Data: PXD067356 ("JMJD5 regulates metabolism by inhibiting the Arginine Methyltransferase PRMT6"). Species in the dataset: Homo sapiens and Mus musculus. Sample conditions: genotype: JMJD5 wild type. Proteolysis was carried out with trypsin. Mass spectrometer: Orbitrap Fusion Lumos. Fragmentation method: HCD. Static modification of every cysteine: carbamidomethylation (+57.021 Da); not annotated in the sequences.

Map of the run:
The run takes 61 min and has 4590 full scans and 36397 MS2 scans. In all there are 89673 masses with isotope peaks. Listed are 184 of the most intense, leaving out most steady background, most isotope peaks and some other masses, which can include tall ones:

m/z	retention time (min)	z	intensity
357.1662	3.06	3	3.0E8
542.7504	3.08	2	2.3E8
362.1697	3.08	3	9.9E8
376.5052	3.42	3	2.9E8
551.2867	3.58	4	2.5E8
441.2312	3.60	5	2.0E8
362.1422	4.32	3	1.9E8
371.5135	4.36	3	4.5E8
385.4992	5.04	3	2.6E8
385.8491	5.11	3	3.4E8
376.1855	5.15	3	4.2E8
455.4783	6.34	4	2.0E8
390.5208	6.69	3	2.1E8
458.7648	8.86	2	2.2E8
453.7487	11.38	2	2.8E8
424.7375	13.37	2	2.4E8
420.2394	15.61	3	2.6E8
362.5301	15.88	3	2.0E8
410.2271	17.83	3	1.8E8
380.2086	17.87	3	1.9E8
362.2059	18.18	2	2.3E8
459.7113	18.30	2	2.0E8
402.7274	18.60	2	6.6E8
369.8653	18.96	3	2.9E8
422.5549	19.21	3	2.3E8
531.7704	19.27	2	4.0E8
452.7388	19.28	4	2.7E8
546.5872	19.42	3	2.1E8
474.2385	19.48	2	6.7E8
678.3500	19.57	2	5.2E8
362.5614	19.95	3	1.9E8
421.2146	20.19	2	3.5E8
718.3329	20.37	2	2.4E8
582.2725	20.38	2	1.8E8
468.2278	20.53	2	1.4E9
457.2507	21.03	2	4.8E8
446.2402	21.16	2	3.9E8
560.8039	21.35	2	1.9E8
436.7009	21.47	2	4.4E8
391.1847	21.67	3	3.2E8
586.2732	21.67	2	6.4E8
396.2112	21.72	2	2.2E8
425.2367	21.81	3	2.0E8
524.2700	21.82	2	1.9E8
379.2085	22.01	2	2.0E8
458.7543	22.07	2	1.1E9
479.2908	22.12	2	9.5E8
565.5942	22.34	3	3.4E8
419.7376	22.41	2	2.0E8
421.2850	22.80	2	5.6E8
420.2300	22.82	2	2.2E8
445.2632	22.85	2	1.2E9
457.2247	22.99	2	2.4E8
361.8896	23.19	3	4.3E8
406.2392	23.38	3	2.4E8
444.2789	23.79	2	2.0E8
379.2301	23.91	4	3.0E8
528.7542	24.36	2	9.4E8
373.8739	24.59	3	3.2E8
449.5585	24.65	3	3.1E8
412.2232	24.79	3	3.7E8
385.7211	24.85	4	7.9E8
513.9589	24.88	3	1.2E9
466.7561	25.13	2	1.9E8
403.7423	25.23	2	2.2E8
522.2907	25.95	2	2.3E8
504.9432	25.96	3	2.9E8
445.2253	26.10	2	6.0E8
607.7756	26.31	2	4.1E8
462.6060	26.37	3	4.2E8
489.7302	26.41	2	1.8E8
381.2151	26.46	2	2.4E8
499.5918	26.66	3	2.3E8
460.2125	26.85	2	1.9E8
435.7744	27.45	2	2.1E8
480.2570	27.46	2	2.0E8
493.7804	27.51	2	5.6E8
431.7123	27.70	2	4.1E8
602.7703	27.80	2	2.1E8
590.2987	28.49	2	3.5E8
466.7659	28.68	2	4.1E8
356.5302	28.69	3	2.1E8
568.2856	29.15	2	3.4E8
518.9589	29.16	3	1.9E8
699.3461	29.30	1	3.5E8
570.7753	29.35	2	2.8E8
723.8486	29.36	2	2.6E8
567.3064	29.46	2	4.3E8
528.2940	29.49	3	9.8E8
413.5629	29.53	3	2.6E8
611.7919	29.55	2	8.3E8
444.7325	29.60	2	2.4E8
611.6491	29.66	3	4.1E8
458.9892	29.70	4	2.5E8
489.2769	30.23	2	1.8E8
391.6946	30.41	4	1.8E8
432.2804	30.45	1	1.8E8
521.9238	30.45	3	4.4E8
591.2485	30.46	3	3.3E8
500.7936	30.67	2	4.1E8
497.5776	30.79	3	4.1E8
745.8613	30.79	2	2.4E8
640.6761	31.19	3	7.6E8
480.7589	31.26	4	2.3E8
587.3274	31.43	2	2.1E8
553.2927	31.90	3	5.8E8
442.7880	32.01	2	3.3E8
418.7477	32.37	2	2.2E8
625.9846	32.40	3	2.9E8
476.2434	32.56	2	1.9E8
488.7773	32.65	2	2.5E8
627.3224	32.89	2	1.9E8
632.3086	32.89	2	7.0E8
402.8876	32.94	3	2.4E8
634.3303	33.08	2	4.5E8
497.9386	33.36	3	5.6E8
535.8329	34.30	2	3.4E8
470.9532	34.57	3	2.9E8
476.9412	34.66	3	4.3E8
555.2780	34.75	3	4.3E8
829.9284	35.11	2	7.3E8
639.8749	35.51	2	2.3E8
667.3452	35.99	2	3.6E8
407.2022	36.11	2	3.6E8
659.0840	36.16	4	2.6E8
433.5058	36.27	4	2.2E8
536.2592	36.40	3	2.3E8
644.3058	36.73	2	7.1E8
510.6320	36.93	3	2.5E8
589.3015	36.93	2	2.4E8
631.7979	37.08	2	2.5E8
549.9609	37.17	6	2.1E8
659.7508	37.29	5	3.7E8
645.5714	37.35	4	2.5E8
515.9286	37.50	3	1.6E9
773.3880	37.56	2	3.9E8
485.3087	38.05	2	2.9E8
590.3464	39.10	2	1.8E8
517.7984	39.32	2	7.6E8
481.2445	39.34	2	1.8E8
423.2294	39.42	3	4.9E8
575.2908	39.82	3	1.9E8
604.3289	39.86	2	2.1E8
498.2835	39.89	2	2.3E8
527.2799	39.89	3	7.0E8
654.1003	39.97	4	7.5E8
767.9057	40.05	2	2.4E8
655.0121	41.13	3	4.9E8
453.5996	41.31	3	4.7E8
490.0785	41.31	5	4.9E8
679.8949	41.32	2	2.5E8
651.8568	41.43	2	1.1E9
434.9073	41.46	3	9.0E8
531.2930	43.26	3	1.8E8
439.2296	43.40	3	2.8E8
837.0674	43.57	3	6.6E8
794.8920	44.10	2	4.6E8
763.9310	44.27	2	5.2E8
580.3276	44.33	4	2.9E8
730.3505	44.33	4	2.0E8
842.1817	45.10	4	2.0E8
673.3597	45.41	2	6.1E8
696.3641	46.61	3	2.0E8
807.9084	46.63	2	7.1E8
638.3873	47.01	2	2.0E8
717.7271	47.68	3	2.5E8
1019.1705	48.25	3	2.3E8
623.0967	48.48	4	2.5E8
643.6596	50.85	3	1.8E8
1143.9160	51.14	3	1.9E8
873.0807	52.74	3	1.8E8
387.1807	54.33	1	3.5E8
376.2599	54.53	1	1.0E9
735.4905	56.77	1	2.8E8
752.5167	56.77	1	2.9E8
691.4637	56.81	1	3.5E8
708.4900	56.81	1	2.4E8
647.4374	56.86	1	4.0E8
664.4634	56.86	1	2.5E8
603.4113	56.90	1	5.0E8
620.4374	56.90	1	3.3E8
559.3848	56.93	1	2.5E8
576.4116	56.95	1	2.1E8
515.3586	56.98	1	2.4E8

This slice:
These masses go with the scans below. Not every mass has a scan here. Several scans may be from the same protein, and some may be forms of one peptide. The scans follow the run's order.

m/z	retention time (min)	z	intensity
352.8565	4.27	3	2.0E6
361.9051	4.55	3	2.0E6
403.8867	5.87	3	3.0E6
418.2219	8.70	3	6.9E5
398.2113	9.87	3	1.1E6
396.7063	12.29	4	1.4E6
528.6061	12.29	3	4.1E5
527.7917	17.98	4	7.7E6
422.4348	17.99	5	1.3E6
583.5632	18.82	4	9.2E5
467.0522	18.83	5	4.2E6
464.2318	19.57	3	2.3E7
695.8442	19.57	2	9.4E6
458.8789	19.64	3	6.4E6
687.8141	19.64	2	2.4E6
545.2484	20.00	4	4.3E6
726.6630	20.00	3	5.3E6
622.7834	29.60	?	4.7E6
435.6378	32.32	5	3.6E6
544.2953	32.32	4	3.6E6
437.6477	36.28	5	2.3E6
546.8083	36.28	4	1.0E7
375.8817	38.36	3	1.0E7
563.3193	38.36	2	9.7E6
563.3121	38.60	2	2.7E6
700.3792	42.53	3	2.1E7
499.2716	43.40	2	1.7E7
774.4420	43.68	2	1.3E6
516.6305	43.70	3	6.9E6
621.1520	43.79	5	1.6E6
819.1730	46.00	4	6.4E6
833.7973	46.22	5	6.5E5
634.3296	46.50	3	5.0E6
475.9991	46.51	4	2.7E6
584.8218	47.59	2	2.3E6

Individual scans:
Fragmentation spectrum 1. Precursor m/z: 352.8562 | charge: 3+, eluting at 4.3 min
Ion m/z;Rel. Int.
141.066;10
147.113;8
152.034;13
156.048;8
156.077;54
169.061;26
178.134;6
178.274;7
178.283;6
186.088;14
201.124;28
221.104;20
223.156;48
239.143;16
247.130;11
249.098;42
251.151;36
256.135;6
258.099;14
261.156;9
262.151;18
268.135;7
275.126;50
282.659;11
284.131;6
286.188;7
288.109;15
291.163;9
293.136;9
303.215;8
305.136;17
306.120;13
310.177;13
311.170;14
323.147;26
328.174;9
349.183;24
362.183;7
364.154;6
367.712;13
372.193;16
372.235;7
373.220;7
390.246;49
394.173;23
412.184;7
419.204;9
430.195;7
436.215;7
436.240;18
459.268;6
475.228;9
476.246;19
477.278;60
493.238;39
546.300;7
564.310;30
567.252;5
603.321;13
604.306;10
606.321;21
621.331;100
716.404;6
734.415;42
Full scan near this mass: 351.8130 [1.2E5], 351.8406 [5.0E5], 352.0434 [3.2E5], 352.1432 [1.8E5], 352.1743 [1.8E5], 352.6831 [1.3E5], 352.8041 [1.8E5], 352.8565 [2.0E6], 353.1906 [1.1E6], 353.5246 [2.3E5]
Sequence: GQHLGSSSRK [almost certain, 99%]
Source protein: Mediator of RNA polymerase II transcription subunit 12 (MED12, Q93074)
Labelled peaks:
y1	147.113
b2-NH3	169.061
b2	186.088
internal HL-CO	223.156
y4++	239.143
b5++	247.130
internal HL	251.151
y5++	282.659
y2-NH3	286.188
y8+++	291.163
y2	303.215
b3-H2O	305.136
b3-NH3	306.120
y6++	311.170
b3	323.147
y7++	367.712
y3-H2O	372.235
y3-NH3	373.220
y3	390.246
b4-NH3	419.204
y8++	436.240
y4-H2O	459.268
y4	477.278
y5-H2O	546.300
y5	564.310
y6-H2O	603.321
y6-NH3	604.306
y6	621.331
y7-H2O	716.404
y7	734.415

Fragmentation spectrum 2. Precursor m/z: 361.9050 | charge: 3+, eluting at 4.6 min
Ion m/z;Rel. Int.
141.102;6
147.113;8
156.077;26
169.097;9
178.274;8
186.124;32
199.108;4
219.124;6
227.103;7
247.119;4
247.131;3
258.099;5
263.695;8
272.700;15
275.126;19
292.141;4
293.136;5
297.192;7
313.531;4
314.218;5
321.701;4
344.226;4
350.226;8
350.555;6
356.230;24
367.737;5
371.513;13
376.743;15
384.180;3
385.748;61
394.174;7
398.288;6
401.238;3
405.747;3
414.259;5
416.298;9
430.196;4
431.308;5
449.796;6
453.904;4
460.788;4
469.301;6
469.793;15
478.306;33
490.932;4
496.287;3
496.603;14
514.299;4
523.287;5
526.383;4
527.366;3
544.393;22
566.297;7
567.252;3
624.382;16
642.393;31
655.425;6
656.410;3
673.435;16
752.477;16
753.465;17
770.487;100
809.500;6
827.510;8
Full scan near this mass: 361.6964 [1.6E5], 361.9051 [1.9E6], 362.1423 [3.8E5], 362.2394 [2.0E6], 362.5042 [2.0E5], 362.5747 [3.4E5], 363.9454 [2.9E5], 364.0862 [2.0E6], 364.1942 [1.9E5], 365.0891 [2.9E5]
Sequence: KGKPELRKK [almost certain, 99%]
Source protein: Large ribosomal subunit protein uL14 (RPL23, P62829)
Labelled peaks:
y1	147.113
b2-NH3	169.097
b2	186.124
internal PE-CO	199.108
internal PE	227.103
y4++	272.700
b3-NH3	297.192
b3	314.218
p-NH3+++	356.230
y6-H2O++	376.743
y6++	385.748
internal LRK	398.288
y3	431.308
y7++	449.796
b8-NH3++	460.788
b8++	469.301
y8-NH3++	469.793
y8++	478.306
internal PELR	496.287
b5-NH3	523.287
y4-H2O	526.383
y4-NH3	527.366
y4	544.393
internal PELRK	624.382
y5-H2O	655.425
y5-NH3	656.410
y5	673.435
y6-H2O	752.477
y6-NH3	753.465
y6	770.487
b7	809.500

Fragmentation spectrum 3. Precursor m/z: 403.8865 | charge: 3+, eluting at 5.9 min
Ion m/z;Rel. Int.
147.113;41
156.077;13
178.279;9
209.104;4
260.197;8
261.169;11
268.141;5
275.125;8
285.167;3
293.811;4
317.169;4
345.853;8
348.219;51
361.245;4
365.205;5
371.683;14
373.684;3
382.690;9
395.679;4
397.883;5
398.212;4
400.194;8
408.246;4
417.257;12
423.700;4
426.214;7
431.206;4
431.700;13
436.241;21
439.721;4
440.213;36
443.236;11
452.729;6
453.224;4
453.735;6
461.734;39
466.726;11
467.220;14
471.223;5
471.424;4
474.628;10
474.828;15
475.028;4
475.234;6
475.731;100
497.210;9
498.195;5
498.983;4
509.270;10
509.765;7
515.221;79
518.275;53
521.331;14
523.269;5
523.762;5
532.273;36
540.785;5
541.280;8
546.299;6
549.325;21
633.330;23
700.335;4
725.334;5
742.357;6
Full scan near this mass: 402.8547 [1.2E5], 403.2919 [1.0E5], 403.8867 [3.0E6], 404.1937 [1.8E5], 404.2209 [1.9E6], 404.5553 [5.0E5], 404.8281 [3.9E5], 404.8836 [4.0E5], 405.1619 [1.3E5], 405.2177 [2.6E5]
Sequence: QRDDARHAIK [almost certain, 99%]
Source protein: Mediator of RNA polymerase II transcription subunit 12 (MED12, Q93074)
Labelled peaks:
y1	147.113
internal HA	209.104
y2	260.197
b2-NH3	268.141
b2	285.167
y6++	348.219
internal ARH	365.205
b6++	371.683
p-H2O+++	397.883
p-NH3+++	398.212
b3	400.194
b7-H2O++	431.206
b7-NH3++	431.700
internal ARHA	436.241
b7++	440.213
b8-H2O++	466.726
b8-NH3++	467.220
b8++	475.731
b4-H2O	497.210
b4-NH3	498.195
b4	515.221
b9-H2O++	523.269
b9-NH3++	523.762
b9++	532.273
b6-NH3	725.334
b6	742.357

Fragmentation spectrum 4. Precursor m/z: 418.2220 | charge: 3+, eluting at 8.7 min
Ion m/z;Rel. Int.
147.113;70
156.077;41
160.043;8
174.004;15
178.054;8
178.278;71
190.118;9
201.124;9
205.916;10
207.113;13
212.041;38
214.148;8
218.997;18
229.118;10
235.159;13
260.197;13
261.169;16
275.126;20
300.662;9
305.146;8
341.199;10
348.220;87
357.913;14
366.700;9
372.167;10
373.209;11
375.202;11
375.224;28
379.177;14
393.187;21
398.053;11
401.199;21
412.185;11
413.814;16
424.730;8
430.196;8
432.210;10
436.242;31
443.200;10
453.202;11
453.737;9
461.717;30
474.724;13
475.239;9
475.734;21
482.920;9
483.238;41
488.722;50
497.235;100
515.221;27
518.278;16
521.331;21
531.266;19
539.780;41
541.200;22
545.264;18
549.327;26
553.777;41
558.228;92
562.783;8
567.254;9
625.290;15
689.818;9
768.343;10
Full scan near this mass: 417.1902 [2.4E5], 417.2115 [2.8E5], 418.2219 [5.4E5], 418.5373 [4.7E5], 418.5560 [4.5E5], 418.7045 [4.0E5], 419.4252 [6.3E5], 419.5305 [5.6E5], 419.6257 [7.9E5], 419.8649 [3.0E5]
Compared with scan 3, the neutral mass is about 43.01 Da heavier. Recurring here: scan 3's y1, y2 and y6++. Shifted by that mass, divided by the ion's charge: that scan's b3 to 443.200, b4 to 558.228, b6++ to 393.187, b7++ to 461.717, b8++ to 497.235.
Sequence: (+43.01)-QRDDARHAIK [more likely than not, 80%]; alternatively none of these [less likely, 20%]
Source protein: Mediator of RNA polymerase II transcription subunit 12 (MED12, Q93074), if the peptide is right
Labelled peaks:
y1	147.113
b2-NH3++	156.077
y2	260.197
y6++	348.220
b6++	393.187
internal ARHA	436.242
b3	443.200
b7-NH3++	453.202
b7++	461.717
b8-NH3++	488.722
b8++	497.235
b4-NH3	541.200
b9-NH3++	545.264
b9++	553.777
b4	558.228
b6-NH3	768.343

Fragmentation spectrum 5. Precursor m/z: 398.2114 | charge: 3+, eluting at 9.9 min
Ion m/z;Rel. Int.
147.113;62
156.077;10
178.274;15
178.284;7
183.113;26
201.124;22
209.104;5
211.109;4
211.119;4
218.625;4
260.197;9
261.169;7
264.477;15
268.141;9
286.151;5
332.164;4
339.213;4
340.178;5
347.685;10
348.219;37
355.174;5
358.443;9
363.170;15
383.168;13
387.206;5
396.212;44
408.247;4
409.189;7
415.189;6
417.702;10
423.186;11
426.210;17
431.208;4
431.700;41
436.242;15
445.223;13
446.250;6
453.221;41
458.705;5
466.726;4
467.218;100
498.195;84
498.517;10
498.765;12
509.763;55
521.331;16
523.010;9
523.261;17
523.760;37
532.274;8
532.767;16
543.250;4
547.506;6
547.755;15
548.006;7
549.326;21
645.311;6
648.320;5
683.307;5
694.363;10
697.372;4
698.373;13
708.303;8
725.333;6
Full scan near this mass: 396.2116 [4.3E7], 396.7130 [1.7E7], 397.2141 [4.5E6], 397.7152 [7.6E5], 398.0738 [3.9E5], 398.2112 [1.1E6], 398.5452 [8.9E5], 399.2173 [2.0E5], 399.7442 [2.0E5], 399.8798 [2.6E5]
Compared with scan 3, this peptide measures about 17.03 Da lighter. Shared peaks include that scan's y1, y2 and y6++. Moved by the same mass, divided by the ion's charge: scan 3's b2 to 268.141, b3 to 383.168, b4 to 498.195, b6 to 725.333, b6++ to 363.170.
Sequence: (-17.03)-QRDDARHAIK [almost certain, 99%]
Source protein: Mediator of RNA polymerase II transcription subunit 12 (MED12, Q93074)
Labelled peaks:
y1	147.113
internal HA	209.104
y2	260.197
b2	268.141
y6++	348.219
a3	355.174
b6++	363.170
b3	383.168
b7-NH3++	423.186
b7++	431.700
internal ARHA	436.242
b8-NH3++	458.705
b8++	467.218
b4	498.195
b9++	523.760
b6-NH3	708.303
b6	725.333

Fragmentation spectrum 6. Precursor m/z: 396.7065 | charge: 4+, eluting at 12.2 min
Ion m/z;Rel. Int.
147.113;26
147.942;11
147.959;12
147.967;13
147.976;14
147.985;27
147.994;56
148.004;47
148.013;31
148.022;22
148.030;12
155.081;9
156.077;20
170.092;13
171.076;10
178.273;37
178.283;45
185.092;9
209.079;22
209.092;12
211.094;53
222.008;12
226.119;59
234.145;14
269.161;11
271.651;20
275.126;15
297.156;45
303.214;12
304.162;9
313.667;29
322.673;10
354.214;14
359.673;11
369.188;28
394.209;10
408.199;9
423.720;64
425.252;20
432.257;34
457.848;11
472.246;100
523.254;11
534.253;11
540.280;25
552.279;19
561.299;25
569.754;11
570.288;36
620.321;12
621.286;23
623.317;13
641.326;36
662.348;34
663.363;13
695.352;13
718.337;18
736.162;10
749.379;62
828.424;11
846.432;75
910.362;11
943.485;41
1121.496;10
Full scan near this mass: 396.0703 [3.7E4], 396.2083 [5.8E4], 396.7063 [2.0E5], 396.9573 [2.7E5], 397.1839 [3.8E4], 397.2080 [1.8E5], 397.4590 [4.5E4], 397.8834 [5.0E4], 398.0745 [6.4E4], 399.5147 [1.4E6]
Sequence: TDKPGAAPPSTEERK [almost certain, 99%]
Source protein: Mediator of RNA polymerase II transcription subunit 12 (MED12, Q93074)
Labelled peaks:
y1	147.113
internal PGA	226.119
internal PGAA	297.156
y2	303.214
y5-H2O++	322.673
internal KPGA	354.214
internal PGAAP	394.209
y7++	423.720
y3	432.257
y8++	472.246
b6-H2O	552.279
y4	561.299
b6	570.288
y12++	620.321
b7-H2O	623.317
b7	641.326
y5	662.348
y6	749.379
y7-H2O	828.424
y7	846.432
y8	943.485

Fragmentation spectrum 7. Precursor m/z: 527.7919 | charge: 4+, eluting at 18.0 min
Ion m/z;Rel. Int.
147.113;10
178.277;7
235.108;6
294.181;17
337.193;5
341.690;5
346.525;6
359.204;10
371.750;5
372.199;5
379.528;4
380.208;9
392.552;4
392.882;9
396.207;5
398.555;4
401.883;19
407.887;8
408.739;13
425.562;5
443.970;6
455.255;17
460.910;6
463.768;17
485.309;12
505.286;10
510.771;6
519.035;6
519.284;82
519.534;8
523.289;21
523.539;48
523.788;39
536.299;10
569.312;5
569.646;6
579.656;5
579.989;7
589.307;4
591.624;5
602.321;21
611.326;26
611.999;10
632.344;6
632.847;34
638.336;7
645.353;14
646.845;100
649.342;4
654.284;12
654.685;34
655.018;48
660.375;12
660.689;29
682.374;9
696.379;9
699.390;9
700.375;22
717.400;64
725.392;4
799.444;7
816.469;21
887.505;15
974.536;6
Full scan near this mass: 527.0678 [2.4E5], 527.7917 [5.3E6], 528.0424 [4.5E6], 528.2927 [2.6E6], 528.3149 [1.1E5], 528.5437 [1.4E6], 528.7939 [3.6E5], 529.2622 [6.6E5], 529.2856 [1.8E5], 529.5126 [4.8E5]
Sequence: GRSAPGRLNQPSAVGTRQQK [almost certain, 99%]
Source protein: Homeodomain-interacting protein kinase 3 (HIPK3, Q9H422)
Labelled peaks:
y1	147.113
b7++	341.690
b10+++	346.525
y6++	359.204
b4	372.199
b12+++	407.887
y7++	408.739
b9++	455.255
b10-NH3++	510.771
b10++	519.284
p-H2O++++	523.289
p-NH3++++	523.539
p-NH3++++ 13C	523.788
y10++	536.299
b17+++	569.312
b17+++ 13C	569.646
y16+++	579.656
y16+++ 13C	579.989
b12-H2O++	602.321
b12++	611.326
b18+++	611.999
y18+++	632.344
b13-NH3++	638.336
b13++	646.845
b19+++	654.685
b19+++ 13C	655.018
y5	660.375
b7	682.374
b14++	696.379
y6-H2O	699.390
y6-NH3	700.375
y6	717.400
y7-NH3	799.444
y7	816.469
y8	887.505
y9	974.536

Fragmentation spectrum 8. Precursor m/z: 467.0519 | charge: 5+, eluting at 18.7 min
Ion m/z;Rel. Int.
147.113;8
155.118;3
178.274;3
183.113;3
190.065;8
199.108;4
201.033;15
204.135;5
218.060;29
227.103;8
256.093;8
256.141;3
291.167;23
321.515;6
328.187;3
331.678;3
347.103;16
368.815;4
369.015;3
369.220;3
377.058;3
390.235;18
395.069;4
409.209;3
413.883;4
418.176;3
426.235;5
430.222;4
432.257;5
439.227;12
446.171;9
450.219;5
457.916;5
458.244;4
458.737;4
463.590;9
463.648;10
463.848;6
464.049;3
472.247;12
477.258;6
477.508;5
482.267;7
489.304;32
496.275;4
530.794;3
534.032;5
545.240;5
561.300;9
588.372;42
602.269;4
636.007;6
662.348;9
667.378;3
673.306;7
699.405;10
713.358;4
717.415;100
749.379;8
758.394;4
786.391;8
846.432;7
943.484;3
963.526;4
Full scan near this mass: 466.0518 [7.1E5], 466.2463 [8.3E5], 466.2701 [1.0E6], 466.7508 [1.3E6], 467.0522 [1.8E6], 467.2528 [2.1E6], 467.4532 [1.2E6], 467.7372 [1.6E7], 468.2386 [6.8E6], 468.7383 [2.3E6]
Relative to scan 6, the neutral mass is about 747.43 Da heavier. Shared peaks include that scan's y1, y3, y4, y5, y6, y7, y8 and y8++.
Sequence: KAPEPPKTDKPGAAPPSTEERK [highly likely, 90%]
Source protein: Mediator of RNA polymerase II transcription subunit 12 (MED12, Q93074)
Labelled peaks:
y1	147.113
b2-NH3	183.113
y5++	331.678
b4-NH3	409.209
y12+++	413.883
b4	426.235
y3	432.257
b14+++	463.590
p-NH3^5	463.648
p-NH3^5 13C	463.848
p-NH3^5 13C2	464.049
y8++	472.247
y4	561.300
y18+++	636.007
y5	662.348
y6	749.379
y7	846.432
y8	943.484
Probable second peptide in the scan: GCEVVVSGK [z=2] - y2 204.135, b2 218.060, y3 291.167, b3 347.103, y4 390.235, b4 446.171, y5 489.304, b5 545.240, y6 588.372, y7 717.415

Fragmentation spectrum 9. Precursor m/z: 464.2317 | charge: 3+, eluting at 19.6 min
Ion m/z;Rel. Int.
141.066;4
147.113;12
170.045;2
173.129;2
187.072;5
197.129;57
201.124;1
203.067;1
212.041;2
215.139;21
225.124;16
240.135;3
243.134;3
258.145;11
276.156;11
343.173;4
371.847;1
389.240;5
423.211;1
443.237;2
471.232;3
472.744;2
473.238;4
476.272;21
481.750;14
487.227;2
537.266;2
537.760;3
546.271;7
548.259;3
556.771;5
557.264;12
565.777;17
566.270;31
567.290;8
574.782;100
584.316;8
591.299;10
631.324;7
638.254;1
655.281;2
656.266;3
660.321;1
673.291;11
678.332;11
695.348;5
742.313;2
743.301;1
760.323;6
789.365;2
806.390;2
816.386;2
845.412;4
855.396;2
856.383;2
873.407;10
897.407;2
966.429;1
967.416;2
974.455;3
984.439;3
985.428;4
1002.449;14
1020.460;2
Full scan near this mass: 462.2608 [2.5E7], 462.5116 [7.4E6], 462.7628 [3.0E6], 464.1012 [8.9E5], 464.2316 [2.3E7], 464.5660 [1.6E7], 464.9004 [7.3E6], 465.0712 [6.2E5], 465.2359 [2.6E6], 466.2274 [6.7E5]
Sequence: ELGERQSDSLEK [almost certain, 99%]
Source protein: Mediator of RNA polymerase II transcription subunit 12 (MED12, Q93074)
Labelled peaks:
y1	147.113
internal SL-CO	173.129
internal GE	187.072
internal SL	201.124
internal SD	203.067
a2	215.139
b2-H2O	225.124
b2	243.134
y2-H2O	258.145
y2	276.156
internal GER	343.173
y3	389.240
internal GERQ	471.232
y8-H2O++	472.744
y8-NH3++	473.238
y4	476.272
y8++	481.750
internal RQSD	487.227
y9-H2O++	537.266
y9-NH3++	537.760
y9++	546.271
y10-H2O++	565.777
y10-NH3++	566.270
b5-H2O	567.290
y10++	574.782
y5	591.299
y11++	631.324
y6-H2O	660.321
y6	678.332
b6-H2O	695.348
y7-NH3	789.365
y7	806.390
b8-H2O	897.407
a9	974.455
b9-H2O	984.439
b9-NH3	985.428
b9	1002.449

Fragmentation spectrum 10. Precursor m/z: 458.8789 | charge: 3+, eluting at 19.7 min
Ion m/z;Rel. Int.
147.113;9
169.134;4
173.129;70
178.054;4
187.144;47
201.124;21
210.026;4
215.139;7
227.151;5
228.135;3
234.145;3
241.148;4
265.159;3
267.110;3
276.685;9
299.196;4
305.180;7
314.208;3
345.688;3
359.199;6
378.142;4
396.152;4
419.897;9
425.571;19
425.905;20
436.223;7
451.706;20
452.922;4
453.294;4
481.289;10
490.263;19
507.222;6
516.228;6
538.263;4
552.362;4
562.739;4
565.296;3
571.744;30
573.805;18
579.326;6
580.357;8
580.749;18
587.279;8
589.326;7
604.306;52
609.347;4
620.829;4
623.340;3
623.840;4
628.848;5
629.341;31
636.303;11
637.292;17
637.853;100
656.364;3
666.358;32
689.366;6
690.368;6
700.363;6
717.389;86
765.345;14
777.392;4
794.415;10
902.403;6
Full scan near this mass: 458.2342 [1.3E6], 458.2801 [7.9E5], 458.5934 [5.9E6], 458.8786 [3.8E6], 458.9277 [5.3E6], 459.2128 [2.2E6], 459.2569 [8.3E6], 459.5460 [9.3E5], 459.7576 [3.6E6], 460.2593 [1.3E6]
Sequence: TLEEHEAETGMK [almost certain, 99%]
Source protein: Homeodomain-interacting protein kinase 3 (HIPK3, Q9H422)
Labelled peaks:
y1	147.113
a2	187.144
b2	215.139
internal EEH-H2O	378.142
internal EEH	396.152
y4	436.223
y8++	451.706
y9-H2O++	507.222
y9++	516.228
y10-H2O++	571.744
y10++	580.749
y6	636.303
y11++	637.292
y7	765.345
y8	902.403
Probable second peptide in the scan: SIINGGAASK [z=2] - b2 201.124, y2 234.145, y3 305.180, b3 314.208, y6 490.263, y7 604.306, y8 717.389

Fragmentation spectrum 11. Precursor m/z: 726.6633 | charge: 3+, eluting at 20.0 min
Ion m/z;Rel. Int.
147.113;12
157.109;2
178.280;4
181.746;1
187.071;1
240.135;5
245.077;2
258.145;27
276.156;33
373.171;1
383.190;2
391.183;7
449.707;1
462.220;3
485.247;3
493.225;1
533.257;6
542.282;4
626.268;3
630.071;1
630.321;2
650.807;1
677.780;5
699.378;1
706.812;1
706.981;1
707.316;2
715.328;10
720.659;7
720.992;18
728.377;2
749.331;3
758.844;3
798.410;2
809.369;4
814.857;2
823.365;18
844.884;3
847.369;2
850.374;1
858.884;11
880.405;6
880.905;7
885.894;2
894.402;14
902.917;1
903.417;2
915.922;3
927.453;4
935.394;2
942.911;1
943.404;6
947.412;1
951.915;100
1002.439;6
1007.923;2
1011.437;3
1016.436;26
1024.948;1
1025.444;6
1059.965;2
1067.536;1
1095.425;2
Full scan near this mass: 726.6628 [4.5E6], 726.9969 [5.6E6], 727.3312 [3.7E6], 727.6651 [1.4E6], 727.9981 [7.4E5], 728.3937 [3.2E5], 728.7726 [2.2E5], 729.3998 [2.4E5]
Sequence: RQAEIEAERCGESEAADEK [almost certain, 99%]
Source protein: Mediator of RNA polymerase II transcription subunit 12 (MED12, Q93074)
Labelled peaks:
y1	147.113
internal GE	187.071
internal DE	245.077
y2-H2O	258.145
y2	276.156
y3-H2O	373.171
y3	391.183
y4	462.220
b4	485.247
y5	533.257
b9++	542.282
y11++	626.268
b11++	650.807
b12-NH3++	706.812
b12-NH3++ 13C	707.316
b12++	715.328
p-H2O+++	720.659
p-NH3+++	720.992
y7	749.331
b13++	758.844
b7	798.410
b14-NH3++	814.857
b14++	823.365
y15++	847.369
b15-NH3++	850.374
b15++	858.884
b16-NH3++	885.894
b16++	894.402
b8	927.453
y9	935.394
b17-H2O++	942.911
b17-NH3++	943.404
y17++	947.412
b17++	951.915
y18-H2O++	1002.439
b18-NH3++	1007.923
y18++	1011.437
b18++	1016.436
y10	1095.425

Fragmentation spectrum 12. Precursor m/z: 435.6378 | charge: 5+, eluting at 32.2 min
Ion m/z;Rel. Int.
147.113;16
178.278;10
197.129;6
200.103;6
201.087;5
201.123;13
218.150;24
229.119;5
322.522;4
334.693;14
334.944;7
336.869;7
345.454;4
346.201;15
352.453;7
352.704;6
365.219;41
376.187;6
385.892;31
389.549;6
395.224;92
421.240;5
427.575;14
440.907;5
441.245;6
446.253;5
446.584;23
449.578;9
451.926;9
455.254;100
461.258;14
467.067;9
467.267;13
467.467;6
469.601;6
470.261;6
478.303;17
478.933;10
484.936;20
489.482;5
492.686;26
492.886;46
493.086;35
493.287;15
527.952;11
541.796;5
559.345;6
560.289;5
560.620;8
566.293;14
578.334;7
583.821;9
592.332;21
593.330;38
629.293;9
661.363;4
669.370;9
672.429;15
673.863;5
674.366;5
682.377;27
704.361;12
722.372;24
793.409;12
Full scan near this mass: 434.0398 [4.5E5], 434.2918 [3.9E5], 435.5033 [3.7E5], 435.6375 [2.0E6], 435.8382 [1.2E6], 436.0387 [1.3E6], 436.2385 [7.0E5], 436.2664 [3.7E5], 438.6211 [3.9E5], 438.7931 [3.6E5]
Sequence: RRRNRPEAFPTAEDIFAK [almost certain, 99%]
Source protein: Mediator of RNA polymerase II transcription subunit 12 (MED12, Q93074)
Labelled peaks:
y1	147.113
internal EA	201.087
y2-NH3	201.123
y2	218.150
internal DI	229.119
b7+++	322.522
b8+++	346.201
y3	365.219
internal DIF	376.187
b9+++	395.224
b10+++	427.575
b11+++	461.258
y4	478.303
b12+++	484.936
b13+++	527.952
b14+++	566.293
b9-NH3++	583.821
b9++	592.332
y5	593.330
b11-H2O++	682.377
y6-H2O	704.361
y6	722.372
y7	793.409

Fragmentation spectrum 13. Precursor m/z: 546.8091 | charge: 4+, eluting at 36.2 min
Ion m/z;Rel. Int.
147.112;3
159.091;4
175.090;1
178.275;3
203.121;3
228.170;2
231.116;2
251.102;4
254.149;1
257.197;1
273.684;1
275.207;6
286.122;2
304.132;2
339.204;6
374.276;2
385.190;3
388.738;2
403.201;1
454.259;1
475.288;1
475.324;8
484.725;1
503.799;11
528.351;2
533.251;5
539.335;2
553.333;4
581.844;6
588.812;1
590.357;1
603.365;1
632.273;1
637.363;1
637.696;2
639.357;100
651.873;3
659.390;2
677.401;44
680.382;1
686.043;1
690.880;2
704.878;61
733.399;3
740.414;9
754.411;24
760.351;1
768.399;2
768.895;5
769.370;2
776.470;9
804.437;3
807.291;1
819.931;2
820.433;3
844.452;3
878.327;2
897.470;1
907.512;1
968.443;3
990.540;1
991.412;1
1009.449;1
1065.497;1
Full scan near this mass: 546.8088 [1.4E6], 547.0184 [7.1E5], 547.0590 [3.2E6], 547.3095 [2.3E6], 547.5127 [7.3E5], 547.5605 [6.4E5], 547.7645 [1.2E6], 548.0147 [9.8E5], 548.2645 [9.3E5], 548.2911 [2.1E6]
Sequence: GRLNRLPAAGVGDMVMATVKK [almost certain, 99%]
Source protein: Large ribosomal subunit protein uL14 (RPL23, P62829)
Labelled peaks:
y1	147.112
internal MV-CO	203.121
internal VK	228.170
internal MV	231.116
y2-H2O	257.197
y5++	273.684
y2	275.207
internal MAT-H2O	286.122
internal MAT	304.132
y6++	339.204
y3	374.276
y7++	388.738
internal VMAT	403.201
y8++	454.259
b9++	475.288
y4	475.324
b10++	503.799
y5-H2O	528.351
b11++	553.333
b12++	581.844
b13++	639.357
y6-H2O	659.390
y6	677.401
b14++	704.878
b15++	754.411
y7	776.470
b16++	819.931
b16++ 13C	820.433
y8	907.512

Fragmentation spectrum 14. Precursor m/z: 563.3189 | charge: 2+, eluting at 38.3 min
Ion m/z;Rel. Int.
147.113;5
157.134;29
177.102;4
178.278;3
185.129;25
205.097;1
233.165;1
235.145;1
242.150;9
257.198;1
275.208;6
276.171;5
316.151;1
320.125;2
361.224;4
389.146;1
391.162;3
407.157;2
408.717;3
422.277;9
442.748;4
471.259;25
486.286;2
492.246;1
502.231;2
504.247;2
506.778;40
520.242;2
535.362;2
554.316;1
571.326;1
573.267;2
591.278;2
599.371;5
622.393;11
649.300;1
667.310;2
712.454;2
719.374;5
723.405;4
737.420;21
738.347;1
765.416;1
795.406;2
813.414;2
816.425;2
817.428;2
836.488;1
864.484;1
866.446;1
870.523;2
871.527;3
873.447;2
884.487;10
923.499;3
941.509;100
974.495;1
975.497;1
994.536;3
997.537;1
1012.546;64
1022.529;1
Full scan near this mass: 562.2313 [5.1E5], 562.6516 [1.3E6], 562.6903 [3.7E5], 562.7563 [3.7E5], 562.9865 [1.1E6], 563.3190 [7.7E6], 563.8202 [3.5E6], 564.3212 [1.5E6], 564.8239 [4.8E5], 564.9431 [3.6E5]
Sequence: IAGFDSIFKK [almost certain, 99%]
Source protein: Mediator of RNA polymerase II transcription subunit 12 (MED12, Q93074)
Labelled peaks:
y1	147.113
a2	157.134
internal GF-CO	177.102
b2	185.129
internal GF	205.097
b3	242.150
y2-H2O	257.198
y2	275.208
internal FK	276.171
internal DSI	316.151
internal GFD	320.125
internal AGFD	391.162
internal GFDS	407.157
y3	422.277
y7++	442.748
y8++	471.259
b5	504.247
y9++	506.778
y4	535.362
p-H2O++	554.316
b6-H2O	573.267
b6	591.278
y5	622.393
y6	737.420
y7	884.487
y8-H2O	923.499
y8	941.509
y9-H2O	994.536
y9	1012.546
Probable second peptide in the scan: VRMVIITGPPEAQFK [z=3] - b4 486.286, b5 599.371, b6 712.454, y6 719.374, y7 816.425, b8 870.523, y8 873.447, y9 974.495

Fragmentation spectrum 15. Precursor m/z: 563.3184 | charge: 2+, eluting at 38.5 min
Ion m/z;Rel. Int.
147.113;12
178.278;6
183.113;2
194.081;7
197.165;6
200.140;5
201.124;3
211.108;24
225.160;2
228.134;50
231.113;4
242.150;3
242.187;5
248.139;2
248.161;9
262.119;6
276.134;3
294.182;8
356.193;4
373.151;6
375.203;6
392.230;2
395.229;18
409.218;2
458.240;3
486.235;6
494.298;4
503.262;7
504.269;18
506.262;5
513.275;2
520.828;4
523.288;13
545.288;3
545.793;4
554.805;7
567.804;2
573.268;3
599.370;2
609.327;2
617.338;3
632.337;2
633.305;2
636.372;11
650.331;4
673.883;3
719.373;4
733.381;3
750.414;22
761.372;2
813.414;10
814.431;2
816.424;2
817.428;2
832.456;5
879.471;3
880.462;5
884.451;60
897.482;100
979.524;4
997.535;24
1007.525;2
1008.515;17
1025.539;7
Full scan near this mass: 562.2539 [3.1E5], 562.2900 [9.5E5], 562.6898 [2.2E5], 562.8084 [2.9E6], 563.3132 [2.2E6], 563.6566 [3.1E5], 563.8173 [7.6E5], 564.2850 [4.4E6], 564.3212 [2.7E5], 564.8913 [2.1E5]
Sequence: KIAGFDSIFK [almost certain, 99%]
Source protein: Mediator of RNA polymerase II transcription subunit 12 (MED12, Q93074)
Labelled peaks:
y1	147.113
b2-NH3	225.160
internal IAG	242.150
b2	242.187
internal AGF	276.134
y2	294.182
y4	494.298
p-NH3++	554.805
y5	609.327
b6	632.337
b7	719.373
y7	813.414
b8	832.456
y8	884.451
b9	979.524
y9	997.535

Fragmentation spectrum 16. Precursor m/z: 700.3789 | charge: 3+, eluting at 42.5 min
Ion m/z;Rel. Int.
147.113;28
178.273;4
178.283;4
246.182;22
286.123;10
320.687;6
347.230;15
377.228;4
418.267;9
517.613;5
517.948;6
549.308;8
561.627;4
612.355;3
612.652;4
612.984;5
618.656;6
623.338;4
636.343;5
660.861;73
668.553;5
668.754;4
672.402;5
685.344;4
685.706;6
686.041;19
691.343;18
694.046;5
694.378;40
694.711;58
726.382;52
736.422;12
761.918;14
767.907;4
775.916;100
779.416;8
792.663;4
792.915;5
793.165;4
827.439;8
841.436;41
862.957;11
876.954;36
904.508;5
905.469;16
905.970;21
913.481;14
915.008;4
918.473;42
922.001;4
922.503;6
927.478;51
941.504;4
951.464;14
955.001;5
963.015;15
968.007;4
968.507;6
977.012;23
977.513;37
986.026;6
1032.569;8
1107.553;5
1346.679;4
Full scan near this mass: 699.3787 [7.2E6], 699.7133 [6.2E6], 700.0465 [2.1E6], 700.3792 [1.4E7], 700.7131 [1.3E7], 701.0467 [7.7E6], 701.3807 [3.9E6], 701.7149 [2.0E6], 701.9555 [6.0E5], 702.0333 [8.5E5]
Sequence: unknown

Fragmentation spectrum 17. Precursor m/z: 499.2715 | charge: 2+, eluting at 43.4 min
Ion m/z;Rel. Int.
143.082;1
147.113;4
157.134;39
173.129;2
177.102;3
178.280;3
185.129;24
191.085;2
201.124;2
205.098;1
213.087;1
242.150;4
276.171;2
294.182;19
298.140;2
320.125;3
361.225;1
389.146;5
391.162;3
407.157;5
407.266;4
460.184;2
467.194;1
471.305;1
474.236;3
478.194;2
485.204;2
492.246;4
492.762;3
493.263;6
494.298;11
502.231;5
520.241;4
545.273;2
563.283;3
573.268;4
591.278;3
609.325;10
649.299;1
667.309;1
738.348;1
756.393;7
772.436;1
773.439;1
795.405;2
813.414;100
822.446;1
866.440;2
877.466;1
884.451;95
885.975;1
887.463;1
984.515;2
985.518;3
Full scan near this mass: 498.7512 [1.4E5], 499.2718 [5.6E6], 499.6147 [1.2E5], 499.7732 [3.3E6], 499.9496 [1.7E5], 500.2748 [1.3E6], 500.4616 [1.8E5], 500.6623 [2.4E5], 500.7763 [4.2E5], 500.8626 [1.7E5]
Against scan 15, this peptide measures about 128.09 Da lighter. Shared peaks include scan 15's y1, y2, y4, y5, y7 and y8. Shifted by that mass: scan 15's b7 to 591.278 (b6 here).
Sequence: IAGFDSIFK [almost certain, 99%]
Source protein: Mediator of RNA polymerase II transcription subunit 12 (MED12, Q93074)
Labelled peaks:
y1	147.113
a2	157.134
internal SI-CO	173.129
internal GF-CO	177.102
b2	185.129
internal SI	201.124
internal GF	205.098
b3	242.150
y2-H2O	276.171
y2	294.182
internal GFD	320.125
internal AGFD	391.162
internal GFDS	407.157
y3	407.266
y4	494.298
a6	563.283
b6-H2O	573.268
b6	591.278
y5	609.325
y6	756.393
y7-H2O	795.405
y7	813.414
y8-H2O	866.440
y8	884.451

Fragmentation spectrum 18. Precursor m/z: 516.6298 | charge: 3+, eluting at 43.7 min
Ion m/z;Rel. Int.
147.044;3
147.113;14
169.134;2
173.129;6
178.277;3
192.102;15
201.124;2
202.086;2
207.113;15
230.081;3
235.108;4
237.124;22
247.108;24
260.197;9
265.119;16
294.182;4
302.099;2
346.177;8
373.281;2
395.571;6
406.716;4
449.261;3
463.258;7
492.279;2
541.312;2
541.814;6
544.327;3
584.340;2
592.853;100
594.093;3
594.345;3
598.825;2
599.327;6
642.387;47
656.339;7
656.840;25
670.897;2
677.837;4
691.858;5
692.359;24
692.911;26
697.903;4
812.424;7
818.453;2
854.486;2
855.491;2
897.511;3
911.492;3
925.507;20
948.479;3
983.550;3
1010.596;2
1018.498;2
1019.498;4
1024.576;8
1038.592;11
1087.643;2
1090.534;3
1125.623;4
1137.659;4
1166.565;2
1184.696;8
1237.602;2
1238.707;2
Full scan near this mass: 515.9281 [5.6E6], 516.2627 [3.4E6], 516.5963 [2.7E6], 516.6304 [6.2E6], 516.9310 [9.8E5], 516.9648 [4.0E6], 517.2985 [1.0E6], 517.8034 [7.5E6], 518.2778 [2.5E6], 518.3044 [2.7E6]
Sequence: YTVPVMRAAWLIK [almost certain, 99%]
Source protein: Mediator of RNA polymerase II transcription subunit 12 (MED12, Q93074)
Labelled peaks:
y1	147.113
internal TV-CO	173.129
internal TV	201.124
a2	237.124
b2-H2O	247.108
y2	260.197
b2	265.119
b3-H2O	346.177
y3	373.281
y10+++	395.571
y9++	544.327
y10-NH3++	584.340
y10++	592.853
y11++	642.387
y12++	692.911
y9	1087.643
y10	1184.696

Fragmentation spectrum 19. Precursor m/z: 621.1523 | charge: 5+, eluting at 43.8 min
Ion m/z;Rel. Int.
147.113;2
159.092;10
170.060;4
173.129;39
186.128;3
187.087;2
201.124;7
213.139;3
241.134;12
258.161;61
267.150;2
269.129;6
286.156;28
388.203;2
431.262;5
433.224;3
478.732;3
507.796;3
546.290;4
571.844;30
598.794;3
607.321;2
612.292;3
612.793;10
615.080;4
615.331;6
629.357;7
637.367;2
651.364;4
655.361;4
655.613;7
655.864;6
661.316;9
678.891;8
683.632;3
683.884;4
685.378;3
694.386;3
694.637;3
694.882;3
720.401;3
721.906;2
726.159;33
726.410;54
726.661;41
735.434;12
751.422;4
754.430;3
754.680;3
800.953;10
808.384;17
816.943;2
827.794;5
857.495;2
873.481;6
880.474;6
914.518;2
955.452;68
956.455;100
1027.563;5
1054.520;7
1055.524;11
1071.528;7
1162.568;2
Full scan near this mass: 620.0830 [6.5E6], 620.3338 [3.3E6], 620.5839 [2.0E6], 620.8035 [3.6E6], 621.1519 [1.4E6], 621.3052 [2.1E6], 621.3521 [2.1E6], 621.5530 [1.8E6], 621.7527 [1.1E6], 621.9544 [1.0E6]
Sequence: SLGLIHADLKPENIMLVDPVRQPYRVK [highly likely, 90%]
Source protein: Homeodomain-interacting protein kinase 3 (HIPK3, Q9H422) (or a close relative)
Labelled peaks:
y1	147.113
a2	173.129
b2	201.124
y9++	571.844
y10++	629.357
y11++	678.891
y17+++	685.378
b13++	694.882
y12++	735.434
b14++	751.422
y13++	800.953
b15++	816.943
y21+++	827.794
y14++	857.495
b16++	873.481
y15++	914.518
y17++	1027.563
Probable second peptide in the scan: WVFFDDANVK [z=2] - b2 286.156, y4 431.262, b3 433.224, y5 546.290, y6 661.316, y7 808.384, y8 955.452, y9 1054.520

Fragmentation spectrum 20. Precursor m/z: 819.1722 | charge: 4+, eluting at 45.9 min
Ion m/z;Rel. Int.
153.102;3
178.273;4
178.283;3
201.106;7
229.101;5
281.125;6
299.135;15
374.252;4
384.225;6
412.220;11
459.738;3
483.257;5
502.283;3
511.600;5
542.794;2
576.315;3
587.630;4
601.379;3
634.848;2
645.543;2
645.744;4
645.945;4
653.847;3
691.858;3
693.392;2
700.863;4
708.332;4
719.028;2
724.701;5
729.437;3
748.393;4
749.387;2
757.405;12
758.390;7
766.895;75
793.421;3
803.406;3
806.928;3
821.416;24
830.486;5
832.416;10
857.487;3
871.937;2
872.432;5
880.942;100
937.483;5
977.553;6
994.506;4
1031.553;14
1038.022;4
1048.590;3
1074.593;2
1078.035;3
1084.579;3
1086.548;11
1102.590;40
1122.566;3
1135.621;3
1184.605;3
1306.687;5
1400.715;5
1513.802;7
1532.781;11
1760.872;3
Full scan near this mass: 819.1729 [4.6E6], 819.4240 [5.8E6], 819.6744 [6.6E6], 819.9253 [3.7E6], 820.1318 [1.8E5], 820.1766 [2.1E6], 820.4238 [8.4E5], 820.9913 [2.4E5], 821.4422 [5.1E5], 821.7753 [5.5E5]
Sequence: TGSPLDHLPIAPSNLPMPEGNSAFTQQVRAK [almost certain, 99%]
Source protein: Mediator of RNA polymerase II transcription subunit 12 (MED12, Q93074)
Labelled peaks:
internal PM-CO	201.106
internal PM	229.101
internal PSN-H2O	281.125
internal PSN	299.135
y3	374.252
internal PSNL	412.220
b9++	459.738
y14+++	511.600
b11-H2O++	542.794
internal PLDHL	576.315
y16+++	587.630
y5	601.379
y12++	653.847
b14-H2O++	691.858
b14++	700.863
b7	708.332
y20+++	724.701
y6	729.437
b15++	757.405
y14++	766.895
a8	793.421
b8-H2O	803.406
b8	821.416
y7	830.486
y15++	832.416
y16-H2O++	871.937
y16-NH3++	872.432
y16++	880.942
y17++	937.483
y8	977.553
y18++	994.506
b10	1031.553
y19++	1038.022
y9	1048.590
a11	1074.593
y20-NH3++	1078.035
b11-H2O	1084.579
y20++	1086.548
b11	1102.590
y10	1135.621
y12	1306.687
b14	1400.715
b15	1513.802
y14	1532.781
y16	1760.872

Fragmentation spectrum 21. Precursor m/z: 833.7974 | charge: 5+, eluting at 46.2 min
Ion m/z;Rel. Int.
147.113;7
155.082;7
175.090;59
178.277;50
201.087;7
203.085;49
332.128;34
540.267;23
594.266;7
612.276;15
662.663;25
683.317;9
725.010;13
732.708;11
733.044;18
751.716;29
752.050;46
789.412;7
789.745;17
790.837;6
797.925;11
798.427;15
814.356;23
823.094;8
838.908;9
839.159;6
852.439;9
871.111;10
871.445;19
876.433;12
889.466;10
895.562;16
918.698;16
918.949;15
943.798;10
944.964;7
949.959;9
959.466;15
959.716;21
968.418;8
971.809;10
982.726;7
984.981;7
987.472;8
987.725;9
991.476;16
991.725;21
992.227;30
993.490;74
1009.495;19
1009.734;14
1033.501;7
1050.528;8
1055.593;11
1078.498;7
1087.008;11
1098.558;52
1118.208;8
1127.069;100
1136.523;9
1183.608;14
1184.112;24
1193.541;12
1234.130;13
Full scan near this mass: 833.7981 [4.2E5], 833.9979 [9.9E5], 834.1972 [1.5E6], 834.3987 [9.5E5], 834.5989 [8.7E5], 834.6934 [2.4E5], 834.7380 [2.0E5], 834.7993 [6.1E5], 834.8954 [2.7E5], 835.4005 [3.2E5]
Sequence: MAEYYRPGPAGSGGCGSTIGPLPHDVEVAIRQWDYTEK [highly likely, 90%]
Source protein: Mediator of RNA polymerase II transcription subunit 12 (MED12, Q93074)
Labelled peaks:
y1	147.113
internal PG	155.082
a2	175.090
internal AE	201.087
b2	203.085
b3	332.128
y4	540.267
internal EYYR	612.276
y16+++	662.663
y18+++	732.708
y18+++ 13C	733.044
y19+++	751.716
y19+++ 13C	752.050
y20+++	789.412
y20+++ 13C	789.745
b6	814.356
y21+++	823.094
y23+++	871.111
y23+++ 13C	871.445
y14++	876.433
y15++	944.964
y16-NH3++	984.981
y27+++	991.476
y16++	993.490
y18++	1098.558
y19++	1127.069
b10	1136.523
y20++	1183.608
y20++ 13C	1184.112
b11	1193.541
y21++	1234.130

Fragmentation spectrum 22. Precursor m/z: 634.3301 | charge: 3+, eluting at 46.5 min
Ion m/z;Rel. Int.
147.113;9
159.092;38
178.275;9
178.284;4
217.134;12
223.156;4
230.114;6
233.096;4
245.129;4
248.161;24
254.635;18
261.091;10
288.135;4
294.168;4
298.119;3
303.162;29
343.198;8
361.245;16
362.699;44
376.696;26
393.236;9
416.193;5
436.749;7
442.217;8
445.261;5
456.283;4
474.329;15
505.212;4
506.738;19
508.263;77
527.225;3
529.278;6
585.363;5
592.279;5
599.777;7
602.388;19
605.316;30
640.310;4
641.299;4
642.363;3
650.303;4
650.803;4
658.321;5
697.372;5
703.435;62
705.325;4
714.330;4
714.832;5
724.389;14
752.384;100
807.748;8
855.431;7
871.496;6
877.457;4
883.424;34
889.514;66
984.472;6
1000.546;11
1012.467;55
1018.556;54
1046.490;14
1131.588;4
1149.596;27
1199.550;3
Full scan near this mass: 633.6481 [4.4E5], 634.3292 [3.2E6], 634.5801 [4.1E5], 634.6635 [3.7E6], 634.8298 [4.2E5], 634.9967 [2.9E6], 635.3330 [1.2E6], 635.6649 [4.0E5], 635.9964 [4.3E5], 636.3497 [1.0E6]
Sequence: RHVDPFMEWTQIITK [almost certain, 99%]
Source protein: Mediator of RNA polymerase II transcription subunit 12 (MED12, Q93074)
Labelled peaks:
y1	147.113
imm W	159.092
internal PF-CO	217.134
internal TQ	230.114
internal ME-CO	233.096
internal PF	245.129
y2	248.161
b4++	254.635
internal ME	261.091
internal WT	288.135
b2	294.168
b5++	303.162
internal TQI	343.198
y3	361.245
b6++	376.696
b3	393.236
internal WTQ	416.193
y7-NH3++	436.749
b7++	442.217
y7++	445.261
internal TQII	456.283
y4	474.329
internal PFME	505.212
b8++	506.738
b4	508.263
internal WTQI	529.278
y5-NH3	585.363
b9++	599.777
y5	602.388
b5	605.316
b10-H2O++	641.299
b10++	650.303
b10++ 13C	650.803
y6	703.435
b11-H2O++	705.325
b11++	714.330
b11++ 13C	714.832
a6	724.389
b6	752.384
a7	855.431
b7	883.424
y7	889.514
a8	984.472
y8-H2O	1000.546
b8	1012.467
y8	1018.556
y9-H2O	1131.588
y9	1149.596

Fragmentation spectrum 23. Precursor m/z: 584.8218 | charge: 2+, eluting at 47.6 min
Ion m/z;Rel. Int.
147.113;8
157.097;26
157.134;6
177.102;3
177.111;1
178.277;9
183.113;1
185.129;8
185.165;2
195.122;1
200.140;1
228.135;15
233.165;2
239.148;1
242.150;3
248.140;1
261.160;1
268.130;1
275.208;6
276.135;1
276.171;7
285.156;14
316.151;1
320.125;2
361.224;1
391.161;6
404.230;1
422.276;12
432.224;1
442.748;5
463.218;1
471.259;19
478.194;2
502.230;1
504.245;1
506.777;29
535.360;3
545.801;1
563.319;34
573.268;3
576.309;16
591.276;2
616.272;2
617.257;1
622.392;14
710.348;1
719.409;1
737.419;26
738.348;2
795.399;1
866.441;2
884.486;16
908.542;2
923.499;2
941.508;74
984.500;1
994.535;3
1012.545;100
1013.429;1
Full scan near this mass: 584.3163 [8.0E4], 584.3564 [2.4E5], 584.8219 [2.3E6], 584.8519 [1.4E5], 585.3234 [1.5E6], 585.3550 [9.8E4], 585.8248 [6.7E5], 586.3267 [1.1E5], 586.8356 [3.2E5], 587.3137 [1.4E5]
Compared with scan 14, the neutral mass is about 43.01 Da heavier. Shared peaks include scan 14's y5, y6, y7, y7++, y8, y8++, y9 and y9++. Moved by the same mass: that scan's b2 to 228.135, b3 to 285.156.
Sequence: (+43.01)-IAGFDSIFKK [more likely than not, 75%]; alternatively none of these [less likely, 25%]
Source protein: Mediator of RNA polymerase II transcription subunit 12 (MED12, Q93074), if the peptide is right
Labelled peaks:
y1	147.113
b1	157.097
a2	200.140
b2	228.135
internal IF-CO	233.165
internal IF	261.160
y2	275.208
internal AGF	276.135
internal FK	276.171
b3	285.156
internal DSI	316.151
internal GFD	320.125
internal AGFD	391.161
a4	404.230
y3	422.276
b4	432.224
y7++	442.748
internal FDSI	463.218
y8++	471.259
y9++	506.777
y4	535.360
p-NH3++	576.309
b6-H2O	616.272
y5	622.392
y6-H2O	719.409
y6	737.419
y7	884.486
y8-H2O	923.499
y8	941.508
y9-H2O	994.535
y9	1012.545

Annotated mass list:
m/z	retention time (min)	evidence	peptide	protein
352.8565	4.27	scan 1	GQHLGSSSRK	MED12
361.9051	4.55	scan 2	KGKPELRKK	RPL23
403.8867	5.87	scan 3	QRDDARHAIK	MED12
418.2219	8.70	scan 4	(+43.01)-QRDDARHAIK (uncertain)	MED12, if the peptide is right
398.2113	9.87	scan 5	(-17.03)-QRDDARHAIK	MED12
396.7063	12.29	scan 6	TDKPGAAPPSTEERK	MED12
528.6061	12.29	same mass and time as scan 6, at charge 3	TDKPGAAPPSTEERK	MED12
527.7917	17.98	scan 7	GRSAPGRLNQPSAVGTRQQK	HIPK3
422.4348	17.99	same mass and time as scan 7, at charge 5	GRSAPGRLNQPSAVGTRQQK	HIPK3
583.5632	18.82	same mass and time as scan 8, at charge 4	KAPEPPKTDKPGAAPPSTEERK	MED12
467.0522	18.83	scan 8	KAPEPPKTDKPGAAPPSTEERK	MED12
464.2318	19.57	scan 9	ELGERQSDSLEK	MED12
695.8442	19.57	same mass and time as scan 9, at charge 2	ELGERQSDSLEK	MED12
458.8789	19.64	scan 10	TLEEHEAETGMK	HIPK3
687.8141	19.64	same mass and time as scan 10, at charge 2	TLEEHEAETGMK	HIPK3
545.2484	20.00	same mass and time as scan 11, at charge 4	RQAEIEAERCGESEAADEK	MED12
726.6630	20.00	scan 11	RQAEIEAERCGESEAADEK	MED12
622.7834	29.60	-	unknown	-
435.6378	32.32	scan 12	RRRNRPEAFPTAEDIFAK	MED12
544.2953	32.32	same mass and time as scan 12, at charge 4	RRRNRPEAFPTAEDIFAK	MED12
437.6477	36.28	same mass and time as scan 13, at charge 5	GRLNRLPAAGVGDMVMATVKK	RPL23
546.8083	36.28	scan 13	GRLNRLPAAGVGDMVMATVKK	RPL23
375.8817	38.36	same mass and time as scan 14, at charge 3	IAGFDSIFKK	MED12
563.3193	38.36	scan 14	IAGFDSIFKK	MED12
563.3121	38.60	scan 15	KIAGFDSIFK	MED12
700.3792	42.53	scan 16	unknown	-
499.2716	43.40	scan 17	IAGFDSIFK	MED12
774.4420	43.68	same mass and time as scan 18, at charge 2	YTVPVMRAAWLIK	MED12
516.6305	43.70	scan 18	YTVPVMRAAWLIK	MED12
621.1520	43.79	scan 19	SLGLIHADLKPENIMLVDPVRQPYRVK	HIPK3 (or a close relative)
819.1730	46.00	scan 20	TGSPLDHLPIAPSNLPMPEGNSAFTQQVRAK	MED12
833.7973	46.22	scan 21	MAEYYRPGPAGSGGCGSTIGPLPHDVEVAIRQWDYTEK	MED12
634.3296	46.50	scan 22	RHVDPFMEWTQIITK	MED12
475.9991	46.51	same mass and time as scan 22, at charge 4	RHVDPFMEWTQIITK	MED12
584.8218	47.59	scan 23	(+43.01)-IAGFDSIFKK (uncertain)	MED12, if the peptide is right

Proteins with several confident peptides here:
- Scans 1, 3, 5, 6, 8, 9, 11, 12, 14, 15, 17, 18, 20, 21 and 22: 14 peptides of Mediator of RNA polymerase II transcription subunit 12 (MED12, Q93074). These scans cover residues 149-161, 178-192, 201-238, 390-420, 532-550, 763-772, 815-832, 1454-1463, 1623-1634, 1664-1674 and 1762-1783 of its 2177 residues. Scans 4 and 23 may belong here too.
- Scans 2 and 13: 2 peptides of Large ribosomal subunit protein uL14 (RPL23, P62829). These scans cover residues 47-75 of its 140 residues.
- Scans 7, 10 and 19: 3 peptides of Homeodomain-interacting protein kinase 3 (HIPK3, Q9H422). These scans cover residues 315-341, 448-459 and 1024-1043 of its 1215 residues. 1 of the peptides could also come from a close relative.